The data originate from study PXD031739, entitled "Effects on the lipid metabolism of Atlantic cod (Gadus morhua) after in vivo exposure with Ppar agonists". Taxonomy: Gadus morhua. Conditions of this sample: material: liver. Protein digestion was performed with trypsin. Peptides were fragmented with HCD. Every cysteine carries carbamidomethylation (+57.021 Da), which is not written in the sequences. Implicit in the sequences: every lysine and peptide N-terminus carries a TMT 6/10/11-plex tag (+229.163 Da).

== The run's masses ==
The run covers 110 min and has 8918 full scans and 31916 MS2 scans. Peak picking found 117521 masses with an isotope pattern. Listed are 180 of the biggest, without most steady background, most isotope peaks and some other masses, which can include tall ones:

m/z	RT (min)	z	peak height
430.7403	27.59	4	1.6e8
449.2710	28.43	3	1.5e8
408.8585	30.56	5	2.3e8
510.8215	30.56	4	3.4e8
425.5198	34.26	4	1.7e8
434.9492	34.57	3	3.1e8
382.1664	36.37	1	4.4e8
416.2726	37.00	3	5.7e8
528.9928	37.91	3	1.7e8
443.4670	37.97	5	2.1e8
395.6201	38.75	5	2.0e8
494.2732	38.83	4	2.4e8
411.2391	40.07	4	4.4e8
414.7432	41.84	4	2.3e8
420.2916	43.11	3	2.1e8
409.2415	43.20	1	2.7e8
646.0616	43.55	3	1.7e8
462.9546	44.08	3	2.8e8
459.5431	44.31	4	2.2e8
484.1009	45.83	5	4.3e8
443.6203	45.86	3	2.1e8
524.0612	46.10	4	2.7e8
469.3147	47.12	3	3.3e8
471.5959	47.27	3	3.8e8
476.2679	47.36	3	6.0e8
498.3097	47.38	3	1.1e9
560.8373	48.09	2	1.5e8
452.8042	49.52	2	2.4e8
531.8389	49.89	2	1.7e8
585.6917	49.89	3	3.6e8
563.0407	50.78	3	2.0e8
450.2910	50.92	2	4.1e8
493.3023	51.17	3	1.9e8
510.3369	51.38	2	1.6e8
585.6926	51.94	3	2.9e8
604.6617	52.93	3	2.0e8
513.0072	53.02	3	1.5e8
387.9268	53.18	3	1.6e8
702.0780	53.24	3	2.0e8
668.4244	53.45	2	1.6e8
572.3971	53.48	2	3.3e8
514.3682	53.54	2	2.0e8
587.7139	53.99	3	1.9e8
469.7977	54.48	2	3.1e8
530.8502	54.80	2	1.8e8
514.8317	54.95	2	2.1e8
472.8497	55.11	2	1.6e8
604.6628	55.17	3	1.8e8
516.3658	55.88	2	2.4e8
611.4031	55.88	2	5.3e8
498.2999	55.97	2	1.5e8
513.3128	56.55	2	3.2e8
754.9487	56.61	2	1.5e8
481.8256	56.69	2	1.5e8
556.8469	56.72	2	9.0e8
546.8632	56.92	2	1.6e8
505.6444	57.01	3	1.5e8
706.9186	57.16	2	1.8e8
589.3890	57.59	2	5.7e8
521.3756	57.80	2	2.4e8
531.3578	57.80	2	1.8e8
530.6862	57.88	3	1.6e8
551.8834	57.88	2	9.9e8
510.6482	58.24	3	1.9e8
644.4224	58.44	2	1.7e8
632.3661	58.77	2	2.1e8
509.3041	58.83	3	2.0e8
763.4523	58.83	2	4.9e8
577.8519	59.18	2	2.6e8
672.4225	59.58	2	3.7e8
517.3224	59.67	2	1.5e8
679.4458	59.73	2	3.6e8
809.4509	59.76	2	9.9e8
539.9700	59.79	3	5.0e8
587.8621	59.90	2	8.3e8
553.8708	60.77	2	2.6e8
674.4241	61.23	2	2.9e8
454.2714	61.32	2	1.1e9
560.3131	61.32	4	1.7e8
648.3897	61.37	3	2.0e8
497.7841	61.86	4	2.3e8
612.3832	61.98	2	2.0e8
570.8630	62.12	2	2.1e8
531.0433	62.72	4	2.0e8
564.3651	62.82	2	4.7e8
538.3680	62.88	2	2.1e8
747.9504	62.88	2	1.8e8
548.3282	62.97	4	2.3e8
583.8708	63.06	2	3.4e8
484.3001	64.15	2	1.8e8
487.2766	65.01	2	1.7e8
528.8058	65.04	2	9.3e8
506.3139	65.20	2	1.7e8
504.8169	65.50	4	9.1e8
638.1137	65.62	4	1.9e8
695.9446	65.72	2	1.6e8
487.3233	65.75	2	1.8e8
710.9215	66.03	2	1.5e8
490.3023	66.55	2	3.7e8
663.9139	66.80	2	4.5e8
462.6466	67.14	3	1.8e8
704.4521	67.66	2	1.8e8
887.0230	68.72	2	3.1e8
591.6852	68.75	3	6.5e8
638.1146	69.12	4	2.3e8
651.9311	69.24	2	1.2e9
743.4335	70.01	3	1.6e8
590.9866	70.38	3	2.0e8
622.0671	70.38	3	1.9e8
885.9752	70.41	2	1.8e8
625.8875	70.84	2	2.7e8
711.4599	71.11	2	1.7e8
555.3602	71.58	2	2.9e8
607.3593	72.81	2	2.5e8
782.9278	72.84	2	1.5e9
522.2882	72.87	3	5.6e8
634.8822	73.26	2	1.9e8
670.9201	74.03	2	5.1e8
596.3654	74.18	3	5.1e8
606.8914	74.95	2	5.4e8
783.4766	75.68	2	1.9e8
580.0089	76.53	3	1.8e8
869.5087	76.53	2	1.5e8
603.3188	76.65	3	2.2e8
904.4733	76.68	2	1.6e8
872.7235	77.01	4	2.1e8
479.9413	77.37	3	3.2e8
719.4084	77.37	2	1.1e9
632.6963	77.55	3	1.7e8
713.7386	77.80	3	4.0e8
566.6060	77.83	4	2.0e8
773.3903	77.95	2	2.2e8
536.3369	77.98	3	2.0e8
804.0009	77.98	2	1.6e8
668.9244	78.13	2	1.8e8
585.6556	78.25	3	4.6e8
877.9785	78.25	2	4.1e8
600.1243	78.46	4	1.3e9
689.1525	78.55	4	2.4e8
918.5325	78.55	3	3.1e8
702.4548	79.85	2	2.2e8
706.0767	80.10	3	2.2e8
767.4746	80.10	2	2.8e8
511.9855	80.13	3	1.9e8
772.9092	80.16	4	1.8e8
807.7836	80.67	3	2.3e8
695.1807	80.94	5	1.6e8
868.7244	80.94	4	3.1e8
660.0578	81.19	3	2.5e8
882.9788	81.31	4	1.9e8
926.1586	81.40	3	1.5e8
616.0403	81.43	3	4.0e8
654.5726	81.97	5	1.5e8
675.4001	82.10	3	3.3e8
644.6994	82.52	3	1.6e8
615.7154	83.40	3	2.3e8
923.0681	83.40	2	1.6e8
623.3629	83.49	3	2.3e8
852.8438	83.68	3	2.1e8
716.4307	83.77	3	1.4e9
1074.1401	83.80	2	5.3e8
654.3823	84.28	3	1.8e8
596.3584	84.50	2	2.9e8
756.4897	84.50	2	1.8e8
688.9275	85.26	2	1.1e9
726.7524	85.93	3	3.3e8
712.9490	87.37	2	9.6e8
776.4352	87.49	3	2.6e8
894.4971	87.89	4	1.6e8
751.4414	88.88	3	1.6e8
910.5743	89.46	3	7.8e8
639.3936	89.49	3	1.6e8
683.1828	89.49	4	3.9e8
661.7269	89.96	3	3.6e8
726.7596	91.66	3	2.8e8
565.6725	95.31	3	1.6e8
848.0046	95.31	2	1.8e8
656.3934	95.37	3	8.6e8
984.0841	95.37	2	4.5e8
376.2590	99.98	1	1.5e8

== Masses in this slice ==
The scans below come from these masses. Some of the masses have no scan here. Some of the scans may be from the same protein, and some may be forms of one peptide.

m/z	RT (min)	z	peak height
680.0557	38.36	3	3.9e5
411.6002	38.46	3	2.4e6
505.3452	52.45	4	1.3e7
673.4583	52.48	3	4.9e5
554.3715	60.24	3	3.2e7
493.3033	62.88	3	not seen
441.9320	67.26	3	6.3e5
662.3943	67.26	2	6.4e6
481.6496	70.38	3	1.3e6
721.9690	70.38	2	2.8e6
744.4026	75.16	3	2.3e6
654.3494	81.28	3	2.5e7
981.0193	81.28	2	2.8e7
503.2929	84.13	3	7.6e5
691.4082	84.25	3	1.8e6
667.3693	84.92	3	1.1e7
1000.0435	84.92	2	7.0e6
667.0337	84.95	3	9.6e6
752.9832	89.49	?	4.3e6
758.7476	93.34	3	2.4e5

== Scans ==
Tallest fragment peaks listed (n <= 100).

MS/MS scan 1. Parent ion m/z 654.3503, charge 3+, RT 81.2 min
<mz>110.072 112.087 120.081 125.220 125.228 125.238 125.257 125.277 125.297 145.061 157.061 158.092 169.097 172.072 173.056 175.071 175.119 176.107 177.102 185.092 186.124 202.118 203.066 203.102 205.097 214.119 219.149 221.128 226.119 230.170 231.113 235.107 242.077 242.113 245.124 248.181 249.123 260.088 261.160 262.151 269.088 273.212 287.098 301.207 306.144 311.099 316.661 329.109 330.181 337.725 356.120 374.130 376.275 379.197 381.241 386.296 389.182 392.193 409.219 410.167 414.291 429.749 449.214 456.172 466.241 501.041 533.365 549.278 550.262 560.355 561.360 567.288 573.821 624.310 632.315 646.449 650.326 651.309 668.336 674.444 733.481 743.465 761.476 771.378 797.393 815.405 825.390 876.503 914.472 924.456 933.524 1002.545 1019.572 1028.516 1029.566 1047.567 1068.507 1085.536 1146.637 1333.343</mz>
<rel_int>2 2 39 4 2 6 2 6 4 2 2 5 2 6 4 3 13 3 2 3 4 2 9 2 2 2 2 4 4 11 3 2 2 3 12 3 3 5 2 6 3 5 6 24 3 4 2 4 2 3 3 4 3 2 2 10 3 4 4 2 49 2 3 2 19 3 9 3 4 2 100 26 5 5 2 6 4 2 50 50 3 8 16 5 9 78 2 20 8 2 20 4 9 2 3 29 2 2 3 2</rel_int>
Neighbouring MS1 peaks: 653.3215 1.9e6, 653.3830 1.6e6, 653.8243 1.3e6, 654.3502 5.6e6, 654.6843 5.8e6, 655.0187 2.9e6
Ions assigned:
175.119,y1 +R
262.151,y2 +S
409.219,y3 +F
466.241,y4 +G
567.288,y5 +T
668.336,y6 +T
815.405,y7 +F
914.472,y8 +V
1028.516,y9 +N
1085.536,y10 +G
301.207,b1 +A
414.291,b2 +I
561.360,b3 +F
674.444,b4 +L
761.476,b5 +S
876.503,b6 +D
933.524,b7 +G
1047.567,b8 +N
1146.637,b9 +V
158.092,y1-NH3
245.124,y2-NH3
392.193,y3-NH3
449.214,y4-NH3
549.278,y5-H2O
550.262,y5-NH3
650.326,y6-H2O
651.309,y6-NH3
797.393,y7-H2O
1068.507,y10-NH3
743.465,b5-H2O
1029.566,b8-H2O
273.212,a1
386.296,a2
533.365,a3
646.449,a4
733.481,a5
1019.572,a8
145.061,int(DG-CO)
172.072,int(GN)
173.056,int(DG)
175.071,int(SD-CO)
177.102,int(GF-CO)
185.092,int(TT-H2O)
186.124,int(NV-CO)
203.066,int(SD)
203.102,int(TT)
205.097,int(GF)
214.119,int(NV)
221.128,int(FT-CO)
231.113,int(FT-H2O)
235.107,int(FS)
242.077,int(SDG-H2O)
249.123,int(FT)
260.088,int(SDG)
261.160,int(IF)
287.098,int(DGN)
306.144,int(TGF)
374.130,int(SDGN)
112.087,immonium R-NH3
120.081,immonium F
230.170,cleaved tag
Suggested sequence: AIFLSDGNVFTTGFSR - 0.99

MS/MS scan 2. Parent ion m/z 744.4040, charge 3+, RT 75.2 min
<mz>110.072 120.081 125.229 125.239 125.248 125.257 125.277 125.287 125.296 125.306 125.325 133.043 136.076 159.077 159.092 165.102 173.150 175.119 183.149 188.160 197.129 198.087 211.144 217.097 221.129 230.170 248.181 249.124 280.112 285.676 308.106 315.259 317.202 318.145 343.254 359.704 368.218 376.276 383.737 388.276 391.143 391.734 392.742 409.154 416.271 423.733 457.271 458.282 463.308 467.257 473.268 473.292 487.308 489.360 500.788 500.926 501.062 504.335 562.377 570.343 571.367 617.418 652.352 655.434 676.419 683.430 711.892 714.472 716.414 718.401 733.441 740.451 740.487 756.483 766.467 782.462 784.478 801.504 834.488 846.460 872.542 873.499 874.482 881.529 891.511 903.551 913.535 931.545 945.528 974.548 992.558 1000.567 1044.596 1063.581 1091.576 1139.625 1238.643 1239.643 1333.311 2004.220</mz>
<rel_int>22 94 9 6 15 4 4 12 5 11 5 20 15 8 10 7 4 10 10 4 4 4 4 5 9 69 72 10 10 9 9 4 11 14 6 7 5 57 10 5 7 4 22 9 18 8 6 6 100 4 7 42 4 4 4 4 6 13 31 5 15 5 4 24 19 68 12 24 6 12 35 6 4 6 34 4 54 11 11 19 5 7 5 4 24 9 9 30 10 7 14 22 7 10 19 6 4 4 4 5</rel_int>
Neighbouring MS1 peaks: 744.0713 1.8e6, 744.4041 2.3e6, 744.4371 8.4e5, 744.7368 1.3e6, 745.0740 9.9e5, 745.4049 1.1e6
Ions assigned:
376.276,y1 +K
463.308,y2 +S
562.377,y3 +V
676.419,y4 +N
733.441,y5 +G
834.488,y6 +T
891.511,y7 +G
992.558,y8 +T
1139.625,y9 +F
317.202,b1 +S
416.271,b2 +V
473.292,b3 +G
570.343,b4 +P
683.430,b5 +I
784.478,b6 +T
931.545,b7 +F
1091.576,b8 +C
1238.643,b9 +F
716.414,y5-NH3
873.499,y7-H2O
874.482,y7-NH3
974.548,y8-H2O
766.467,b6-H2O
913.535,b7-H2O
388.276,a2
655.434,a5
756.483,a6
903.551,a7
1063.581,a8
159.077,int(TG)
183.149,int(PI-CO)
211.144,int(PI)
221.129,int(TF-CO)
249.124,int(TF)
280.112,int(FC-CO)
308.106,int(FC)
391.143,int(TFC-H2O)
409.154,int(TFC)
120.081,immonium F
133.043,immonium C(cam)
230.170,cleaved tag
1239.643,b9 isotope
Suggested sequence: SVGPITFCFTGTGNVSK isolated at M+1 - 0.99

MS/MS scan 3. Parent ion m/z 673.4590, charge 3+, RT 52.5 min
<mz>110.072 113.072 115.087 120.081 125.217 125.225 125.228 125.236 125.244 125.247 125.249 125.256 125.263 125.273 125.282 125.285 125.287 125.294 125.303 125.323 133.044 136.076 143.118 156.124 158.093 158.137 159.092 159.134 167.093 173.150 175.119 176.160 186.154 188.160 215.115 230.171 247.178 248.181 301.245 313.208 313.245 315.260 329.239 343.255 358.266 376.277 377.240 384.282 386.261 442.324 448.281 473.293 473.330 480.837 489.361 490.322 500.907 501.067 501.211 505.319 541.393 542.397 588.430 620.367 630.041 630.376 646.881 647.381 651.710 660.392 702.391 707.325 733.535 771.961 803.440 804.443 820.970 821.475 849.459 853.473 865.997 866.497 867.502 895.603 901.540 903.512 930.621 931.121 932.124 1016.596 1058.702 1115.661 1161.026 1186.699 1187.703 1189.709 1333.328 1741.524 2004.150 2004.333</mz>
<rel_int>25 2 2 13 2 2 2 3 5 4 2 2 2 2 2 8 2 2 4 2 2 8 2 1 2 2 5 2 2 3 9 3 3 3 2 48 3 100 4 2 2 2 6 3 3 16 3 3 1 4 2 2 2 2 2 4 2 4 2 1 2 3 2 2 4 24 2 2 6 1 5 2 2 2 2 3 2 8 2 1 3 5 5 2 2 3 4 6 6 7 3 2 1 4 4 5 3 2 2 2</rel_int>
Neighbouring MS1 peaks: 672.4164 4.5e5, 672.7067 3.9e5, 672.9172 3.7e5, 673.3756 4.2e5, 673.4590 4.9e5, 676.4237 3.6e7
Ions assigned:
376.277,y1 +K
733.535,y2 +K
1058.702,y5 +PID
377.240,b1 +F
490.322,b2 +I
480.837,b4++ +IK
358.266,y1-H2O
120.081,immonium F
230.171,cleaved tag
Suggested sequence: FIIKPIDKK - 0.90

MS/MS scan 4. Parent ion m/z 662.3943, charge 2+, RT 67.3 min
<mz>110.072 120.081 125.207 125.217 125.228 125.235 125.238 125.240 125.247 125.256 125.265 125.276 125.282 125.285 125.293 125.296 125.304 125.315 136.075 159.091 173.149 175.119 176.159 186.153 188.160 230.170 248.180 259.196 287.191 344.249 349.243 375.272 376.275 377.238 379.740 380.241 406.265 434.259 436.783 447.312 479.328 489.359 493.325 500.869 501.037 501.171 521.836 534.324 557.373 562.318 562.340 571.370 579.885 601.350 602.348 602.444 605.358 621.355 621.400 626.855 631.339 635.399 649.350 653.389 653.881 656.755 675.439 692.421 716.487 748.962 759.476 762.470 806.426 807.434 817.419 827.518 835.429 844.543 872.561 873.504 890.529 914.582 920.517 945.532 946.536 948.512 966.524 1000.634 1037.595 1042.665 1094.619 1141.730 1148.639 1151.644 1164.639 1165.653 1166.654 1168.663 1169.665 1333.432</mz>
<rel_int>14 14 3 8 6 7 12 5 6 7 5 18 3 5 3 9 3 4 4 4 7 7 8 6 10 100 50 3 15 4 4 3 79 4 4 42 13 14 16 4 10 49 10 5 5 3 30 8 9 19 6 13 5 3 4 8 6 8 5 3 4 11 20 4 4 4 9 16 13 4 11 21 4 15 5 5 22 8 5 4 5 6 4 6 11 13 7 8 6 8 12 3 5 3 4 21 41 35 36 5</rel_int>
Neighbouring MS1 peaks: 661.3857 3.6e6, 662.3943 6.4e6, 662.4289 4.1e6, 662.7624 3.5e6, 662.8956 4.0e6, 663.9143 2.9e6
Ions assigned:
376.275,y1 +K
489.359,y2 +L
675.439,y3 +W
762.470,y4 +S
890.529,y5 +Q
1037.595,y6 +F
287.191,b1 +G
434.259,b2 +F
562.318,b3 +Q
649.350,b4 +S
835.429,b5 +W
948.512,b6 +L
873.504,y5-NH3
631.339,b4-H2O
817.419,b5-H2O
259.196,a1
406.265,a2
534.324,a3
621.355,a4
807.434,a5
920.517,a6
653.389,p-H2O++
653.881,p-NH3++
120.081,immonium F
159.091,immonium W
230.170,cleaved tag
Suggested sequence: GFQSWLK - 0.99
Probably co-isolated: GKDLIGVQNLLK (3+), giving y3 602.444, y4 716.487, b3 759.476, y5 844.543, b4 872.561, y7 1000.634, b6 1042.665, b7 1141.730

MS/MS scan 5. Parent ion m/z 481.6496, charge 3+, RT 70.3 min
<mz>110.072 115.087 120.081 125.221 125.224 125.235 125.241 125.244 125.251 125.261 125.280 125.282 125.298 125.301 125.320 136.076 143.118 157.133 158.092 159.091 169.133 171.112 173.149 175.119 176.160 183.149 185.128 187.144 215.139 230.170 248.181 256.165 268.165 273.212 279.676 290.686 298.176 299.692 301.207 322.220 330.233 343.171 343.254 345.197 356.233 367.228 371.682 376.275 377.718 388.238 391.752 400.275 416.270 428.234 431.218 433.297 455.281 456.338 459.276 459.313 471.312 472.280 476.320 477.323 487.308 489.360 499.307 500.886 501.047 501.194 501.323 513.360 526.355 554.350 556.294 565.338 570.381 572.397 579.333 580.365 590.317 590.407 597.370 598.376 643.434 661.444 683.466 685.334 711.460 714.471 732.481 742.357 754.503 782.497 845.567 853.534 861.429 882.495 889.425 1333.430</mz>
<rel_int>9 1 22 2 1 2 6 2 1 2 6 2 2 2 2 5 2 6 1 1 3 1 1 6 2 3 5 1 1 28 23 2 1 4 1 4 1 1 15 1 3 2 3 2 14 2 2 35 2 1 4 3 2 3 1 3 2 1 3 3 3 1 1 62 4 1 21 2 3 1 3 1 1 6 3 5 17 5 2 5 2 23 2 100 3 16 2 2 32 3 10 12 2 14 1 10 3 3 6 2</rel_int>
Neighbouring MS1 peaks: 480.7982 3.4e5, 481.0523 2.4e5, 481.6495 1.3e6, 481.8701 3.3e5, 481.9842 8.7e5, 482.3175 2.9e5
Ions assigned:
376.275,y1 +K
477.323,y2 +T
590.407,y3 +L
661.444,y4 +A
732.481,y5 +A
845.567,y6 +L
301.207,b1 +A
499.307,b3 +PT
598.376,b4 +V
711.460,b5 +L
782.497,b6 +A
853.534,b7 +A
459.313,y2-H2O
572.397,y3-H2O
643.434,y4-H2O
322.220,y4-H2O++
714.471,y5-H2O
580.365,b4-H2O
273.212,a1
471.312,a3
570.381,a4
683.466,a5
754.503,a6
157.133,int(LA-CO)
185.128,int(LA)
187.144,int(LT-CO)
215.139,int(LT)
256.165,int(LAA)
298.176,int(PTV)
230.170,cleaved tag
Suggested sequence: APTVLAALTK - 0.99

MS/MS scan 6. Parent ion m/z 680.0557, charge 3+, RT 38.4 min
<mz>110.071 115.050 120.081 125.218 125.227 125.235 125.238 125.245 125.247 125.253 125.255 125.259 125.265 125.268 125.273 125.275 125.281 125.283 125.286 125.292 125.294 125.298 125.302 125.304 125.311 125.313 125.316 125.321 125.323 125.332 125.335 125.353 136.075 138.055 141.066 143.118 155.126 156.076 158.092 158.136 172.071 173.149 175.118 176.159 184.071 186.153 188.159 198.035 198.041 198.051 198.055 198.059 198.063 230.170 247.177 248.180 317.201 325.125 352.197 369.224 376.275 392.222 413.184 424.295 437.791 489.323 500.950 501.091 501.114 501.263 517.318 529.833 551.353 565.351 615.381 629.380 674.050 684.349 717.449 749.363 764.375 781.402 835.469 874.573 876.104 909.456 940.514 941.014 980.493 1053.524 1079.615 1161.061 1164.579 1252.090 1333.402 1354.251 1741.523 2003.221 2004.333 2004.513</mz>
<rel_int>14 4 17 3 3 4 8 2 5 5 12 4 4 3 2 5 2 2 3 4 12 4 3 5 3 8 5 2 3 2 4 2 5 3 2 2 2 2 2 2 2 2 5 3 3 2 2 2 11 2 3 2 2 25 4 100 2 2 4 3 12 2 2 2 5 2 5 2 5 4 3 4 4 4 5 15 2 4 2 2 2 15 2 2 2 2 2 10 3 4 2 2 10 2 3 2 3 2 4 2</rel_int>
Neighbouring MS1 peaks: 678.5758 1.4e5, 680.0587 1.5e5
Ions assigned:
175.118,y1 +R
369.224,y3 +PP
684.349,y6 +PMS
781.402,y7 +P
909.456,y8 +Q
980.493,y9 +A
1164.579,y11 +PS
317.201,b1 +S
517.318,b3 +SL
874.573,b4 +K
437.791,b4++
529.833,b6++ +PS
565.351,b7++ +A
629.380,b8++ +Q
835.469,b12++
158.092,y1-NH3
352.197,y3-NH3
764.375,y7-NH3
489.323,a3
674.050,p-H2O+++
230.170,cleaved tag
Suggested sequence: SSLKPSAQPPMSPPR - 0.99

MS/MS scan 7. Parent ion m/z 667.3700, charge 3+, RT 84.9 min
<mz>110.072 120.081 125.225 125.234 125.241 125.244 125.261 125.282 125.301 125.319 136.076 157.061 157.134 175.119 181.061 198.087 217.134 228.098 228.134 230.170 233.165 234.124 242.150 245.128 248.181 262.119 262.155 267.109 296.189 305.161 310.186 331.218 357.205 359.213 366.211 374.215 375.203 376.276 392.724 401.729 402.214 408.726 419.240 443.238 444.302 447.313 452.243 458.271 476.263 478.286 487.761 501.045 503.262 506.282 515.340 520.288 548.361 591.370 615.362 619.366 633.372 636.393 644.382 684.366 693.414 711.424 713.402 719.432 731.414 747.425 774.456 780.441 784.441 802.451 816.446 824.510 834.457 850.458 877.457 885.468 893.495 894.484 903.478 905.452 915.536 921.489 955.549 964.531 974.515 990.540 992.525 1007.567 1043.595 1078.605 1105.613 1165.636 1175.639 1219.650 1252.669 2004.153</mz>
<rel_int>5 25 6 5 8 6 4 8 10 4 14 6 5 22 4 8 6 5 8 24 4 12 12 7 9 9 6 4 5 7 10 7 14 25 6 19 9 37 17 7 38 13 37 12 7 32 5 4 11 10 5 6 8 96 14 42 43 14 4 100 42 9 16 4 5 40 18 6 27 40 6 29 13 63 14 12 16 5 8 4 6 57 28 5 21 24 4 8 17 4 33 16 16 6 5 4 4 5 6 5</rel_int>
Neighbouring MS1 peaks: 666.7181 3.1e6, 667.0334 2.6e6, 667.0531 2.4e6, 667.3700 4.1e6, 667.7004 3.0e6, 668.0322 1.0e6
Ions assigned:
175.119,y1 +R
419.240,y3 +PF
520.288,y4 +T
633.372,y5 +L
780.441,y6 +F
894.484,y7 +N
1007.567,y8 +I
1078.605,y9 +A
1165.636,y10 +S
1252.669,y11 +S
359.213,b1 +E
506.282,b2 +F
619.366,b3 +I
747.425,b4 +Q
834.457,b5 +S
921.489,b6 +S
992.525,b7 +A
1105.613,b8 +I
1219.650,b9 +N
305.161,y2-NH3
402.214,y3-NH3
503.262,y4-NH3
615.362,y5-H2O
877.457,y7-NH3
990.540,y8-NH3
816.446,b5-H2O
903.478,b6-H2O
974.515,b7-H2O
331.218,a1
478.286,a2
591.370,a3
719.432,a4
893.495,a6
964.531,a7
217.134,int(PF-CO)
228.134,int(IN)
234.124,int(NF-CO)
242.150,int(IQ)
245.128,int(PF)
262.119,int(NF)
375.203,int(INF)
120.081,immonium F
230.170,cleaved tag
Suggested sequence: EFIQSSAINFLTPFR isolated at M+1 - 0.99

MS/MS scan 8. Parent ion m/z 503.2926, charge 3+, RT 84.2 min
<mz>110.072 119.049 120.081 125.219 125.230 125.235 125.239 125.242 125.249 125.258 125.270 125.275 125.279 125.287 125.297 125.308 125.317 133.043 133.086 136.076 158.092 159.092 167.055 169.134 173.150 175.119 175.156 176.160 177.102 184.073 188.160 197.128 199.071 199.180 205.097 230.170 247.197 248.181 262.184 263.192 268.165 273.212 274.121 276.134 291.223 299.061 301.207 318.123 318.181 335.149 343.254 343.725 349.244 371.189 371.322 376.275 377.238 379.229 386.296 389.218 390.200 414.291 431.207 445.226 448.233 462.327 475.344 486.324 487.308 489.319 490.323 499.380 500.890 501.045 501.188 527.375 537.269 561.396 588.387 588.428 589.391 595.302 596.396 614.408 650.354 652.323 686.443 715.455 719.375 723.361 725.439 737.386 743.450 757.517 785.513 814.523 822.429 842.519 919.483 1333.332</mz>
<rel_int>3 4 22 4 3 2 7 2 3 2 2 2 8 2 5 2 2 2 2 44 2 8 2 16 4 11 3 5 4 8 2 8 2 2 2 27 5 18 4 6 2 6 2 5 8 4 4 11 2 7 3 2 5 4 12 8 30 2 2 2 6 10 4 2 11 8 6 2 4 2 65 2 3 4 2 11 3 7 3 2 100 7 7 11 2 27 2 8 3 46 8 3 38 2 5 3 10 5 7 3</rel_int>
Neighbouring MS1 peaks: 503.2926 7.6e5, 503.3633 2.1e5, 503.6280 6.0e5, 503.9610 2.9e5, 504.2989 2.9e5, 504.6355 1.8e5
Ions assigned:
175.119,y1 +R
335.149,y2 +C
448.233,y3 +L
595.302,y4 +F
652.323,y5 +G
723.361,y6 +A
822.429,y7 +V
919.483,y8 +P
377.238,b1 +F
490.323,b2 +L
589.391,b3 +V
686.443,b4 +P
785.513,b5 +V
158.092,y1-NH3
318.123,y2-NH3
431.207,y3-NH3
349.244,a1
462.327,a2
561.396,a3
757.517,a5
169.134,int(VP-CO)
177.102,int(GF-CO)
197.128,int(VP)
205.097,int(GF)
268.165,int(PVA)
274.121,int(LC)
276.134,int(AGF)
318.181,int(GFL)
389.218,int(AGFL)
120.081,immonium F
133.043,immonium C(cam)
230.170,cleaved tag
Suggested sequence: FLVPVAGFLCR - 0.99

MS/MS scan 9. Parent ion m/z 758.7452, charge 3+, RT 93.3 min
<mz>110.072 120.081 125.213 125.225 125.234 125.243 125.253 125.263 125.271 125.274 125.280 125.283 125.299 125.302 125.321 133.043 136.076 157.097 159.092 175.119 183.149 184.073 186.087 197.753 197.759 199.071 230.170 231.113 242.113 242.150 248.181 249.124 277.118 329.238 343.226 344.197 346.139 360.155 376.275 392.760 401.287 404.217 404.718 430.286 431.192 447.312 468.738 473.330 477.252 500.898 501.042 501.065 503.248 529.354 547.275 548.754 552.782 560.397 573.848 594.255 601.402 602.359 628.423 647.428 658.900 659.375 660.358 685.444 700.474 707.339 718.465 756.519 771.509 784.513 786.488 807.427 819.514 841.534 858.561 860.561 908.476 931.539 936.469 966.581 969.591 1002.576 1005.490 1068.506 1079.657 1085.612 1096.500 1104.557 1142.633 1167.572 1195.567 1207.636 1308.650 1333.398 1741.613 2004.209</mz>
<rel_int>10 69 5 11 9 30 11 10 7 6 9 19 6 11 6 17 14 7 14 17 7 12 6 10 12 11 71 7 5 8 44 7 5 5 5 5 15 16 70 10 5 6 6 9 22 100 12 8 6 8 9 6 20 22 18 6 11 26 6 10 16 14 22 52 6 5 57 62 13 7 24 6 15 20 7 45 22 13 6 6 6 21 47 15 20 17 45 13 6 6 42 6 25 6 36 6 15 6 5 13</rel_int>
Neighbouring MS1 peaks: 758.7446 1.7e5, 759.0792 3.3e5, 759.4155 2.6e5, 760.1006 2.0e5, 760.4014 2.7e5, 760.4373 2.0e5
Ions assigned:
376.275,y1 +K
447.312,y2 +A
560.397,y3 +L
647.428,y4 +S
718.465,y5 +A
819.514,y6 +T
966.581,y7 +F
1079.657,y8 +L
547.275,b3 +MGE
660.358,b4 +L
807.427,b5 +F
936.469,b6 +E
1096.500,b7 +C
1195.567,b8 +V
1308.650,b9 +L
430.286,y2-NH3
908.476,a6
1068.506,a7
1167.572,a8
120.081,immonium F
133.043,immonium C(cam)
230.170,cleaved tag
Suggested sequence: MGELFECVLFTASLAK - 0.99

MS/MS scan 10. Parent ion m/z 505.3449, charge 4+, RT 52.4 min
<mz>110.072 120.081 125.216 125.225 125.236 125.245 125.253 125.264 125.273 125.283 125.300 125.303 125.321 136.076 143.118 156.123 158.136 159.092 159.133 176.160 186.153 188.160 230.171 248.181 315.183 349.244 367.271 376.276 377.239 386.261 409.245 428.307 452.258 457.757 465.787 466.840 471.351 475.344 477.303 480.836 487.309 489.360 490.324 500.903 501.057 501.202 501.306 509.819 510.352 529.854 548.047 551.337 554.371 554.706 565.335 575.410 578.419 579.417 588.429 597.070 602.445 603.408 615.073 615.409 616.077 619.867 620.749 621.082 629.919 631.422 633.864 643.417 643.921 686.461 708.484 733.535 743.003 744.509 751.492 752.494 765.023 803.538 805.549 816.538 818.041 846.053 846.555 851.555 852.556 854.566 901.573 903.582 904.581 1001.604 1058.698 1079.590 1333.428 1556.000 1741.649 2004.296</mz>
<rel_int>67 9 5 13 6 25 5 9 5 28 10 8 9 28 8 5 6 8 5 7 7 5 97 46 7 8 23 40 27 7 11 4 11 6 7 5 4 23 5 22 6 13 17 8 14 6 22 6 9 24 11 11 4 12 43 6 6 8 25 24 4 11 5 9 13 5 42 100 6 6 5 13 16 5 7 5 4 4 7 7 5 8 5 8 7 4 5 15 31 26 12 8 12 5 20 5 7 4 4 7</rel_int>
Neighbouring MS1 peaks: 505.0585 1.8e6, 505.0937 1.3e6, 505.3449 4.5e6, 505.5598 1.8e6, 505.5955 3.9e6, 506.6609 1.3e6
The same neutral mass as scan 3, in a different charge state and at about the same time. The peaks in common include that scan's b1, b2, b4++, y1, y2 and y5.
Ions assigned:
376.276,y1 +K
733.535,y2 +K
367.271,y2++
1058.698,y5 +PID
529.854,y5++
708.484,y6++ +K
765.023,y7++ +I
510.352,y7+++
548.047,y8+++ +I
377.239,b1 +F
490.324,b2 +I
603.408,b3 +I
480.836,b4++ +K
643.417,b7++ +PID
349.244,a1
575.410,a3
120.081,immonium F
230.171,cleaved tag
643.921,b7++ isotope
Suggested sequence: FIIKPIDKK - 0.99

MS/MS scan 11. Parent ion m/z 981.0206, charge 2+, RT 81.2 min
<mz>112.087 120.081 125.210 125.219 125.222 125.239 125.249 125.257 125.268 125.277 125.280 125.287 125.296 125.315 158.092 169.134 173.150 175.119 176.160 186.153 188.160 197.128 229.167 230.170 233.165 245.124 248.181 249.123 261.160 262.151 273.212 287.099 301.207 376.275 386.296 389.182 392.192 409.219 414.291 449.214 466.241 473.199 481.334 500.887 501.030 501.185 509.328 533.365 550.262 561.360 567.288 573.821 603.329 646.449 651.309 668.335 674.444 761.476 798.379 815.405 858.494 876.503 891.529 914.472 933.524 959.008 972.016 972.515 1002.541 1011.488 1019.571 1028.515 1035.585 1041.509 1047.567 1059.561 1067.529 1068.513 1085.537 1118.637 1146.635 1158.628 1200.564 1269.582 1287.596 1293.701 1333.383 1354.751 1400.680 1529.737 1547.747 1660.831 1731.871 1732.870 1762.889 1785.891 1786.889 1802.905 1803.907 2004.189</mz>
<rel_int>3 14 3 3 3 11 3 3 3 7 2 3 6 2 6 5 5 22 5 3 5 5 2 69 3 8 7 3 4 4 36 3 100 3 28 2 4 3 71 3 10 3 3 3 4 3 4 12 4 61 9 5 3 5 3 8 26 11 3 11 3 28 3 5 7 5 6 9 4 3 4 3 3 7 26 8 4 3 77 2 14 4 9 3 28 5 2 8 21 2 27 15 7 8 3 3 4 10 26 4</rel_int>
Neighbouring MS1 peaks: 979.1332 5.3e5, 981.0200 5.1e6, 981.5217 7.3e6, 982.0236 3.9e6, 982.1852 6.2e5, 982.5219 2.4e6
Same neutral mass as scan 1, in a different charge state and at about the same time. Recurring here: that scan's y3, y4, y5, y6, y7, y8, y9 and y10.
Ions assigned:
175.119,y1 +R
262.151,y2 +S
409.219,y3 +F
466.241,y4 +G
567.288,y5 +T
668.335,y6 +T
815.405,y7 +F
914.472,y8 +V
1028.515,y9 +N
1085.537,y10 +G
1200.564,y11 +D
1287.596,y12 +S
1400.680,y13 +L
1547.747,y14 +F
1660.831,y15 +I
301.207,b1 +A
414.291,b2 +I
561.360,b3 +F
674.444,b4 +L
761.476,b5 +S
876.503,b6 +D
933.524,b7 +G
1047.567,b8 +N
1146.635,b9 +V
1293.701,b10 +F
158.092,y1-NH3
245.124,y2-NH3
392.192,y3-NH3
449.214,y4-NH3
550.262,y5-NH3
651.309,y6-NH3
798.379,y7-NH3
1011.488,y9-NH3
1067.529,y10-H2O
1068.513,y10-NH3
1269.582,y12-H2O
1529.737,y14-H2O
858.494,b6-H2O
273.212,a1
386.296,a2
533.365,a3
646.449,a4
1019.571,a8
1118.637,a9
972.016,p-H2O++
972.515,p-NH3++
233.165,int(IF-CO)
249.123,int(FT)
261.160,int(IF)
287.099,int(DGN)
112.087,immonium R-NH3
120.081,immonium F
230.170,cleaved tag
Suggested sequence: AIFLSDGNVFTTGFSR - 0.99

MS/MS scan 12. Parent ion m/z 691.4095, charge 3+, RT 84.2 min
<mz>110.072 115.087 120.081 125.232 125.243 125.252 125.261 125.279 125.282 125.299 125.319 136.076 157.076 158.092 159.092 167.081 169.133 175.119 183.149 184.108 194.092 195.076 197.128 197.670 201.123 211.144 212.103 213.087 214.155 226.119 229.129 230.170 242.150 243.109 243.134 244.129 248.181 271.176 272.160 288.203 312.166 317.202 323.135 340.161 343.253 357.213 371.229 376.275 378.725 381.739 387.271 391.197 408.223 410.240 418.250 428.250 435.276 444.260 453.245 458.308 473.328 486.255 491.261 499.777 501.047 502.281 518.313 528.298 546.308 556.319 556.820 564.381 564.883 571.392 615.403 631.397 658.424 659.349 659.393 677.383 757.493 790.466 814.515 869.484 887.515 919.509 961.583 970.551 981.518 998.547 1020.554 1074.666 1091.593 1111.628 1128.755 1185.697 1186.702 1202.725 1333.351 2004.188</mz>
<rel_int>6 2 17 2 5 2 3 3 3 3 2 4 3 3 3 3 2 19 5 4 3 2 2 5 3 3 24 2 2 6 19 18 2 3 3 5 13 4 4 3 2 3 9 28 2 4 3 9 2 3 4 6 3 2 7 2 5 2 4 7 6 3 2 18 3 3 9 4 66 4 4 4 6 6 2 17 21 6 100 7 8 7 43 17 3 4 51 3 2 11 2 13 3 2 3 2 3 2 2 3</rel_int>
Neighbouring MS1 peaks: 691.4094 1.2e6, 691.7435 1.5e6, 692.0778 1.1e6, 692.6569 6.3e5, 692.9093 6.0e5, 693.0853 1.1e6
Ions assigned:
175.119,y1 +R
288.203,y2 +L
387.271,y3 +V
458.308,y4 +A
571.392,y5 +L
658.424,y6 +S
757.493,y7 +V
814.515,y8 +G
961.583,y9 +F
1074.666,y10 +L
1202.725,y11 +Q
317.202,b1 +S
418.250,b2 +T
546.308,b3 +Q
659.393,b4 +L
998.547,b7 +PNQ
1111.628,b8 +L
158.092,y1-NH3
271.176,y2-NH3
1185.697,y11-NH3
528.298,b3-H2O
981.518,b7-NH3
518.313,a3
631.397,a4
970.551,a7
183.149,int(LP-CO)
184.108,int(PN-CO)
201.123,int(SL)
211.144,int(LP)
212.103,int(PN)
214.155,int(QL-CO)
226.119,int(GVS-H2O)
242.150,int(QL)
243.109,int(NQ)
244.129,int(GVS)
272.160,int(SLA)
340.161,int(PNQ)
357.213,int(GVSL)
371.229,int(VSLA)
391.197,int(FGVS)
453.245,int(QLPN)
120.081,immonium F
230.170,cleaved tag
1186.702,y11-NH3 isotope
Suggested sequence: STQLPNQLFGVSLAVLR - 0.99

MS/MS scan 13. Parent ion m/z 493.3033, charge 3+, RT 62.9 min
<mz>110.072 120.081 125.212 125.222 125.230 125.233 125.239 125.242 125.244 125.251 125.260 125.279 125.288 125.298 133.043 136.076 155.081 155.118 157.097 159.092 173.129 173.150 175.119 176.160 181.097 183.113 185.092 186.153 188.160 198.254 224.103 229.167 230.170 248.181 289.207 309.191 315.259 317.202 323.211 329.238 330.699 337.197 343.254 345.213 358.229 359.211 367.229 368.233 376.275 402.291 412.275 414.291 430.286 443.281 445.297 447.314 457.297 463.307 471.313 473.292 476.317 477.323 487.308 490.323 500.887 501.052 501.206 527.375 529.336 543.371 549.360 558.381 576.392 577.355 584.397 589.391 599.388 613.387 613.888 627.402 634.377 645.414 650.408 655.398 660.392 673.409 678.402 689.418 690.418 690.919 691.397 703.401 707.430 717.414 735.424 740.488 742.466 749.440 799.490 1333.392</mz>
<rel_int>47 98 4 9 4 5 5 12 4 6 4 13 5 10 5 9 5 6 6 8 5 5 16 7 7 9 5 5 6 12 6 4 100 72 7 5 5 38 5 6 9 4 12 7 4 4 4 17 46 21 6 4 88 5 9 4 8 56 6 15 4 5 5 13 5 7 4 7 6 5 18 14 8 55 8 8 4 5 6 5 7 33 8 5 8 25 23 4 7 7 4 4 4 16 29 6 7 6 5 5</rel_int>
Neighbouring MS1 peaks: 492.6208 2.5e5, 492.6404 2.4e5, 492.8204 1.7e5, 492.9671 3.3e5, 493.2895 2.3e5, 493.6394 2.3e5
Ions assigned: none made
Suggested sequence: no reliable match

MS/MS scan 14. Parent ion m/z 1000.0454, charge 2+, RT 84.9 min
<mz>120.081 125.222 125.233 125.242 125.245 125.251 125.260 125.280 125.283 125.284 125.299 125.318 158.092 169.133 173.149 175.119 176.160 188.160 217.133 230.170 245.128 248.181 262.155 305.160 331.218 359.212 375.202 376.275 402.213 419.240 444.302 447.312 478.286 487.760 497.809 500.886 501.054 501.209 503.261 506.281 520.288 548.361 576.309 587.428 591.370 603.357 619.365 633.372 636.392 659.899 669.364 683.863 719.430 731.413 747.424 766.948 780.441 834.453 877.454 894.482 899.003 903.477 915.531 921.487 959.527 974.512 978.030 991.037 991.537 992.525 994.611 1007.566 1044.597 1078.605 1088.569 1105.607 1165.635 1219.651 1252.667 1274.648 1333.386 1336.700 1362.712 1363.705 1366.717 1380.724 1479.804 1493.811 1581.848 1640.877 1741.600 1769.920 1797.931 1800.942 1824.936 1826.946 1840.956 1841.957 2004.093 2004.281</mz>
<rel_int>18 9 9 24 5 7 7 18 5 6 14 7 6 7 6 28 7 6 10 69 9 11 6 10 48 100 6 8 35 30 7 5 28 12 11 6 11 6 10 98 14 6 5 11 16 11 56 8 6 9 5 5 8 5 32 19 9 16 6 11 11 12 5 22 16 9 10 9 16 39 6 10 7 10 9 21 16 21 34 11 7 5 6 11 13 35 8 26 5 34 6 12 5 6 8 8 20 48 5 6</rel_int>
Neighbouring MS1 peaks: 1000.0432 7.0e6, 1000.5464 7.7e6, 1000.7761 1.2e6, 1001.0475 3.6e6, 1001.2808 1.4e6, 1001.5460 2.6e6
Ions assigned:
175.119,y1 +R
419.240,y3 +PF
520.288,y4 +T
633.372,y5 +L
780.441,y6 +F
894.482,y7 +N
1007.566,y8 +I
1078.605,y9 +A
1165.635,y10 +S
1252.667,y11 +S
1380.724,y12 +Q
1493.811,y13 +I
1640.877,y14 +F
359.212,b1 +E
506.281,b2 +F
619.365,b3 +I
747.424,b4 +Q
834.453,b5 +S
921.487,b6 +S
992.525,b7 +A
1105.607,b8 +I
1219.651,b9 +N
1366.717,b10 +F
1479.804,b11 +L
158.092,y1-NH3
305.160,y2-NH3
402.213,y3-NH3
503.261,y4-NH3
877.454,y7-NH3
1362.712,y12-H2O
1363.705,y12-NH3
903.477,b6-H2O
974.512,b7-H2O
331.218,a1
478.286,a2
591.370,a3
719.430,a4
991.037,p-H2O++
991.537,p-NH3++
217.133,int(PF-CO)
245.128,int(PF)
375.202,int(INF)
120.081,immonium F
230.170,cleaved tag
Suggested sequence: EFIQSSAINFLTPFR - 0.99

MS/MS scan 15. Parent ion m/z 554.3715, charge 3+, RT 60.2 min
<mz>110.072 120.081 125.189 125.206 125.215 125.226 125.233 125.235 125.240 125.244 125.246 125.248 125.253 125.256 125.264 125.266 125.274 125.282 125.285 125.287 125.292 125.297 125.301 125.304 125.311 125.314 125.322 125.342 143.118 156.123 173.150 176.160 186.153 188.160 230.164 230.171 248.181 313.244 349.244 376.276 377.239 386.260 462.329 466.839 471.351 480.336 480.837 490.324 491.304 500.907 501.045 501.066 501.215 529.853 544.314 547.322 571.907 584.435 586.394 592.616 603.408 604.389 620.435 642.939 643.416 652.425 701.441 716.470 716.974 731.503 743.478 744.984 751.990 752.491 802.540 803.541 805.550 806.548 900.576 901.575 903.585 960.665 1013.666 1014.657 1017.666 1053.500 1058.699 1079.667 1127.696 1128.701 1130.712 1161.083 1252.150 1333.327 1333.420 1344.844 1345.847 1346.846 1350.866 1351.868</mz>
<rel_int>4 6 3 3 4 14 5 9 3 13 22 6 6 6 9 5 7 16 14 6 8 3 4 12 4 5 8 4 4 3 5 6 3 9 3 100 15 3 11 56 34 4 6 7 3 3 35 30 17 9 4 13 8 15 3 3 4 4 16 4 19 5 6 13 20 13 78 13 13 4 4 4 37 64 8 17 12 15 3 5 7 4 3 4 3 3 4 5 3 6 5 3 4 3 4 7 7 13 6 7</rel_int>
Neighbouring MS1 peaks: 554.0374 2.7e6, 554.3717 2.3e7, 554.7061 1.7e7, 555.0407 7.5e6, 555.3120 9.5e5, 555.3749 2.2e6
Relative to scan 10, the neutral mass is about 357.26 Da lighter. Shared peaks include that scan's b1, b2, b3, b4++, b7++ and y1. Shifted by that mass, divided by the ion's charge: that scan's y5 to 701.441 (y4 here), y6++ to 529.853 (y5++ here), y7++ to 586.394 (y6++ here).
Ions assigned:
376.276,y1 +K
491.304,y2 +D
604.389,y3 +I
701.441,y4 +P
1058.699,y5 +K
529.853,y5++
586.394,y6++ +I
642.939,y7++ +I
377.239,b1 +F
490.324,b2 +I
603.408,b3 +I
960.665,b4 +K
480.837,b4++
643.416,b7++ +PID
349.244,a1
462.329,a2
584.435,int(IIK)
120.081,immonium F
230.171,cleaved tag
Suggested sequence: FIIKPIDK - 0.99

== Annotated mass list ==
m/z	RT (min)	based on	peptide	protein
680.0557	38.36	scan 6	SSLKPSAQPPMSPPR	arhgap1
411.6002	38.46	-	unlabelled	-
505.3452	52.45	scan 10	FIIKPIDKK	ezra
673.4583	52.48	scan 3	FIIKPIDKK	ezra
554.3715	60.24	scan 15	FIIKPIDK	ezra
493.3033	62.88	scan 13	unlabelled	-
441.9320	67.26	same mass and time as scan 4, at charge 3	GFQSWLK	ezra
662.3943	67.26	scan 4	GFQSWLK	ezra
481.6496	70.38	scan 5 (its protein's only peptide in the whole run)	APTVLAALTK	AASS (rests on one peptide)
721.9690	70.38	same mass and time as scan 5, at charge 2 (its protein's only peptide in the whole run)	APTVLAALTK	AASS (rests on one peptide)
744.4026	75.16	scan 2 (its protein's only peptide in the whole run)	SVGPITFCFTGTGNVSK isolated at M+1	AASS (rests on one peptide)
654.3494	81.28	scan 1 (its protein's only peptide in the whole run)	AIFLSDGNVFTTGFSR	CORO1C (rests on one peptide)
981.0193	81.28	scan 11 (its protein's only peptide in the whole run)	AIFLSDGNVFTTGFSR	CORO1C (rests on one peptide)
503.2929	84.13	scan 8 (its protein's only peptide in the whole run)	FLVPVAGFLCR	Cdkn1a interacting zinc finger protein 1a (A0A8C4ZSQ3) (rests on one peptide)
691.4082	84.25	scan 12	STQLPNQLFGVSLAVLR	arhgap1
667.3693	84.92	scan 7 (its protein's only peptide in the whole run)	EFIQSSAINFLTPFR isolated at M+1	Endophilin-B1 (A0A8C5CPZ4) (rests on one peptide)
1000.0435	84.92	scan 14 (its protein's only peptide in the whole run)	EFIQSSAINFLTPFR	Endophilin-B1 (A0A8C5CPZ4) (rests on one peptide)
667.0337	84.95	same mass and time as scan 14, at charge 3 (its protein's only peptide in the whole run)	EFIQSSAINFLTPFR	Endophilin-B1 (A0A8C5CPZ4) (rests on one peptide)
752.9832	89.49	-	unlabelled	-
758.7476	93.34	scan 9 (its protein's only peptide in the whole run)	MGELFECVLFTASLAK	protein-serine/threonine phosphatase (A0A8C4ZGH4) (rests on one peptide)

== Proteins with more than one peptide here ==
- Scans 2 and 5: 2 peptides of Aminoadipate-semialdehyde synthase (AASS, A0A8C5CUW9). These scans cover residues 219-235 and 811-820 of its 926 residues.
- Scans 3, 4, 10 and 15: 3 peptides of Ezrin a (ezra, A0A8C5ASW2). These scans cover residues 54-60 and 255-263 of its 603 residues.
- Scans 6 and 12: 2 peptides of Rho GTPase activating protein 1 (arhgap1, A0A8C5FB06). These scans cover residues 217-248 of its 432 residues.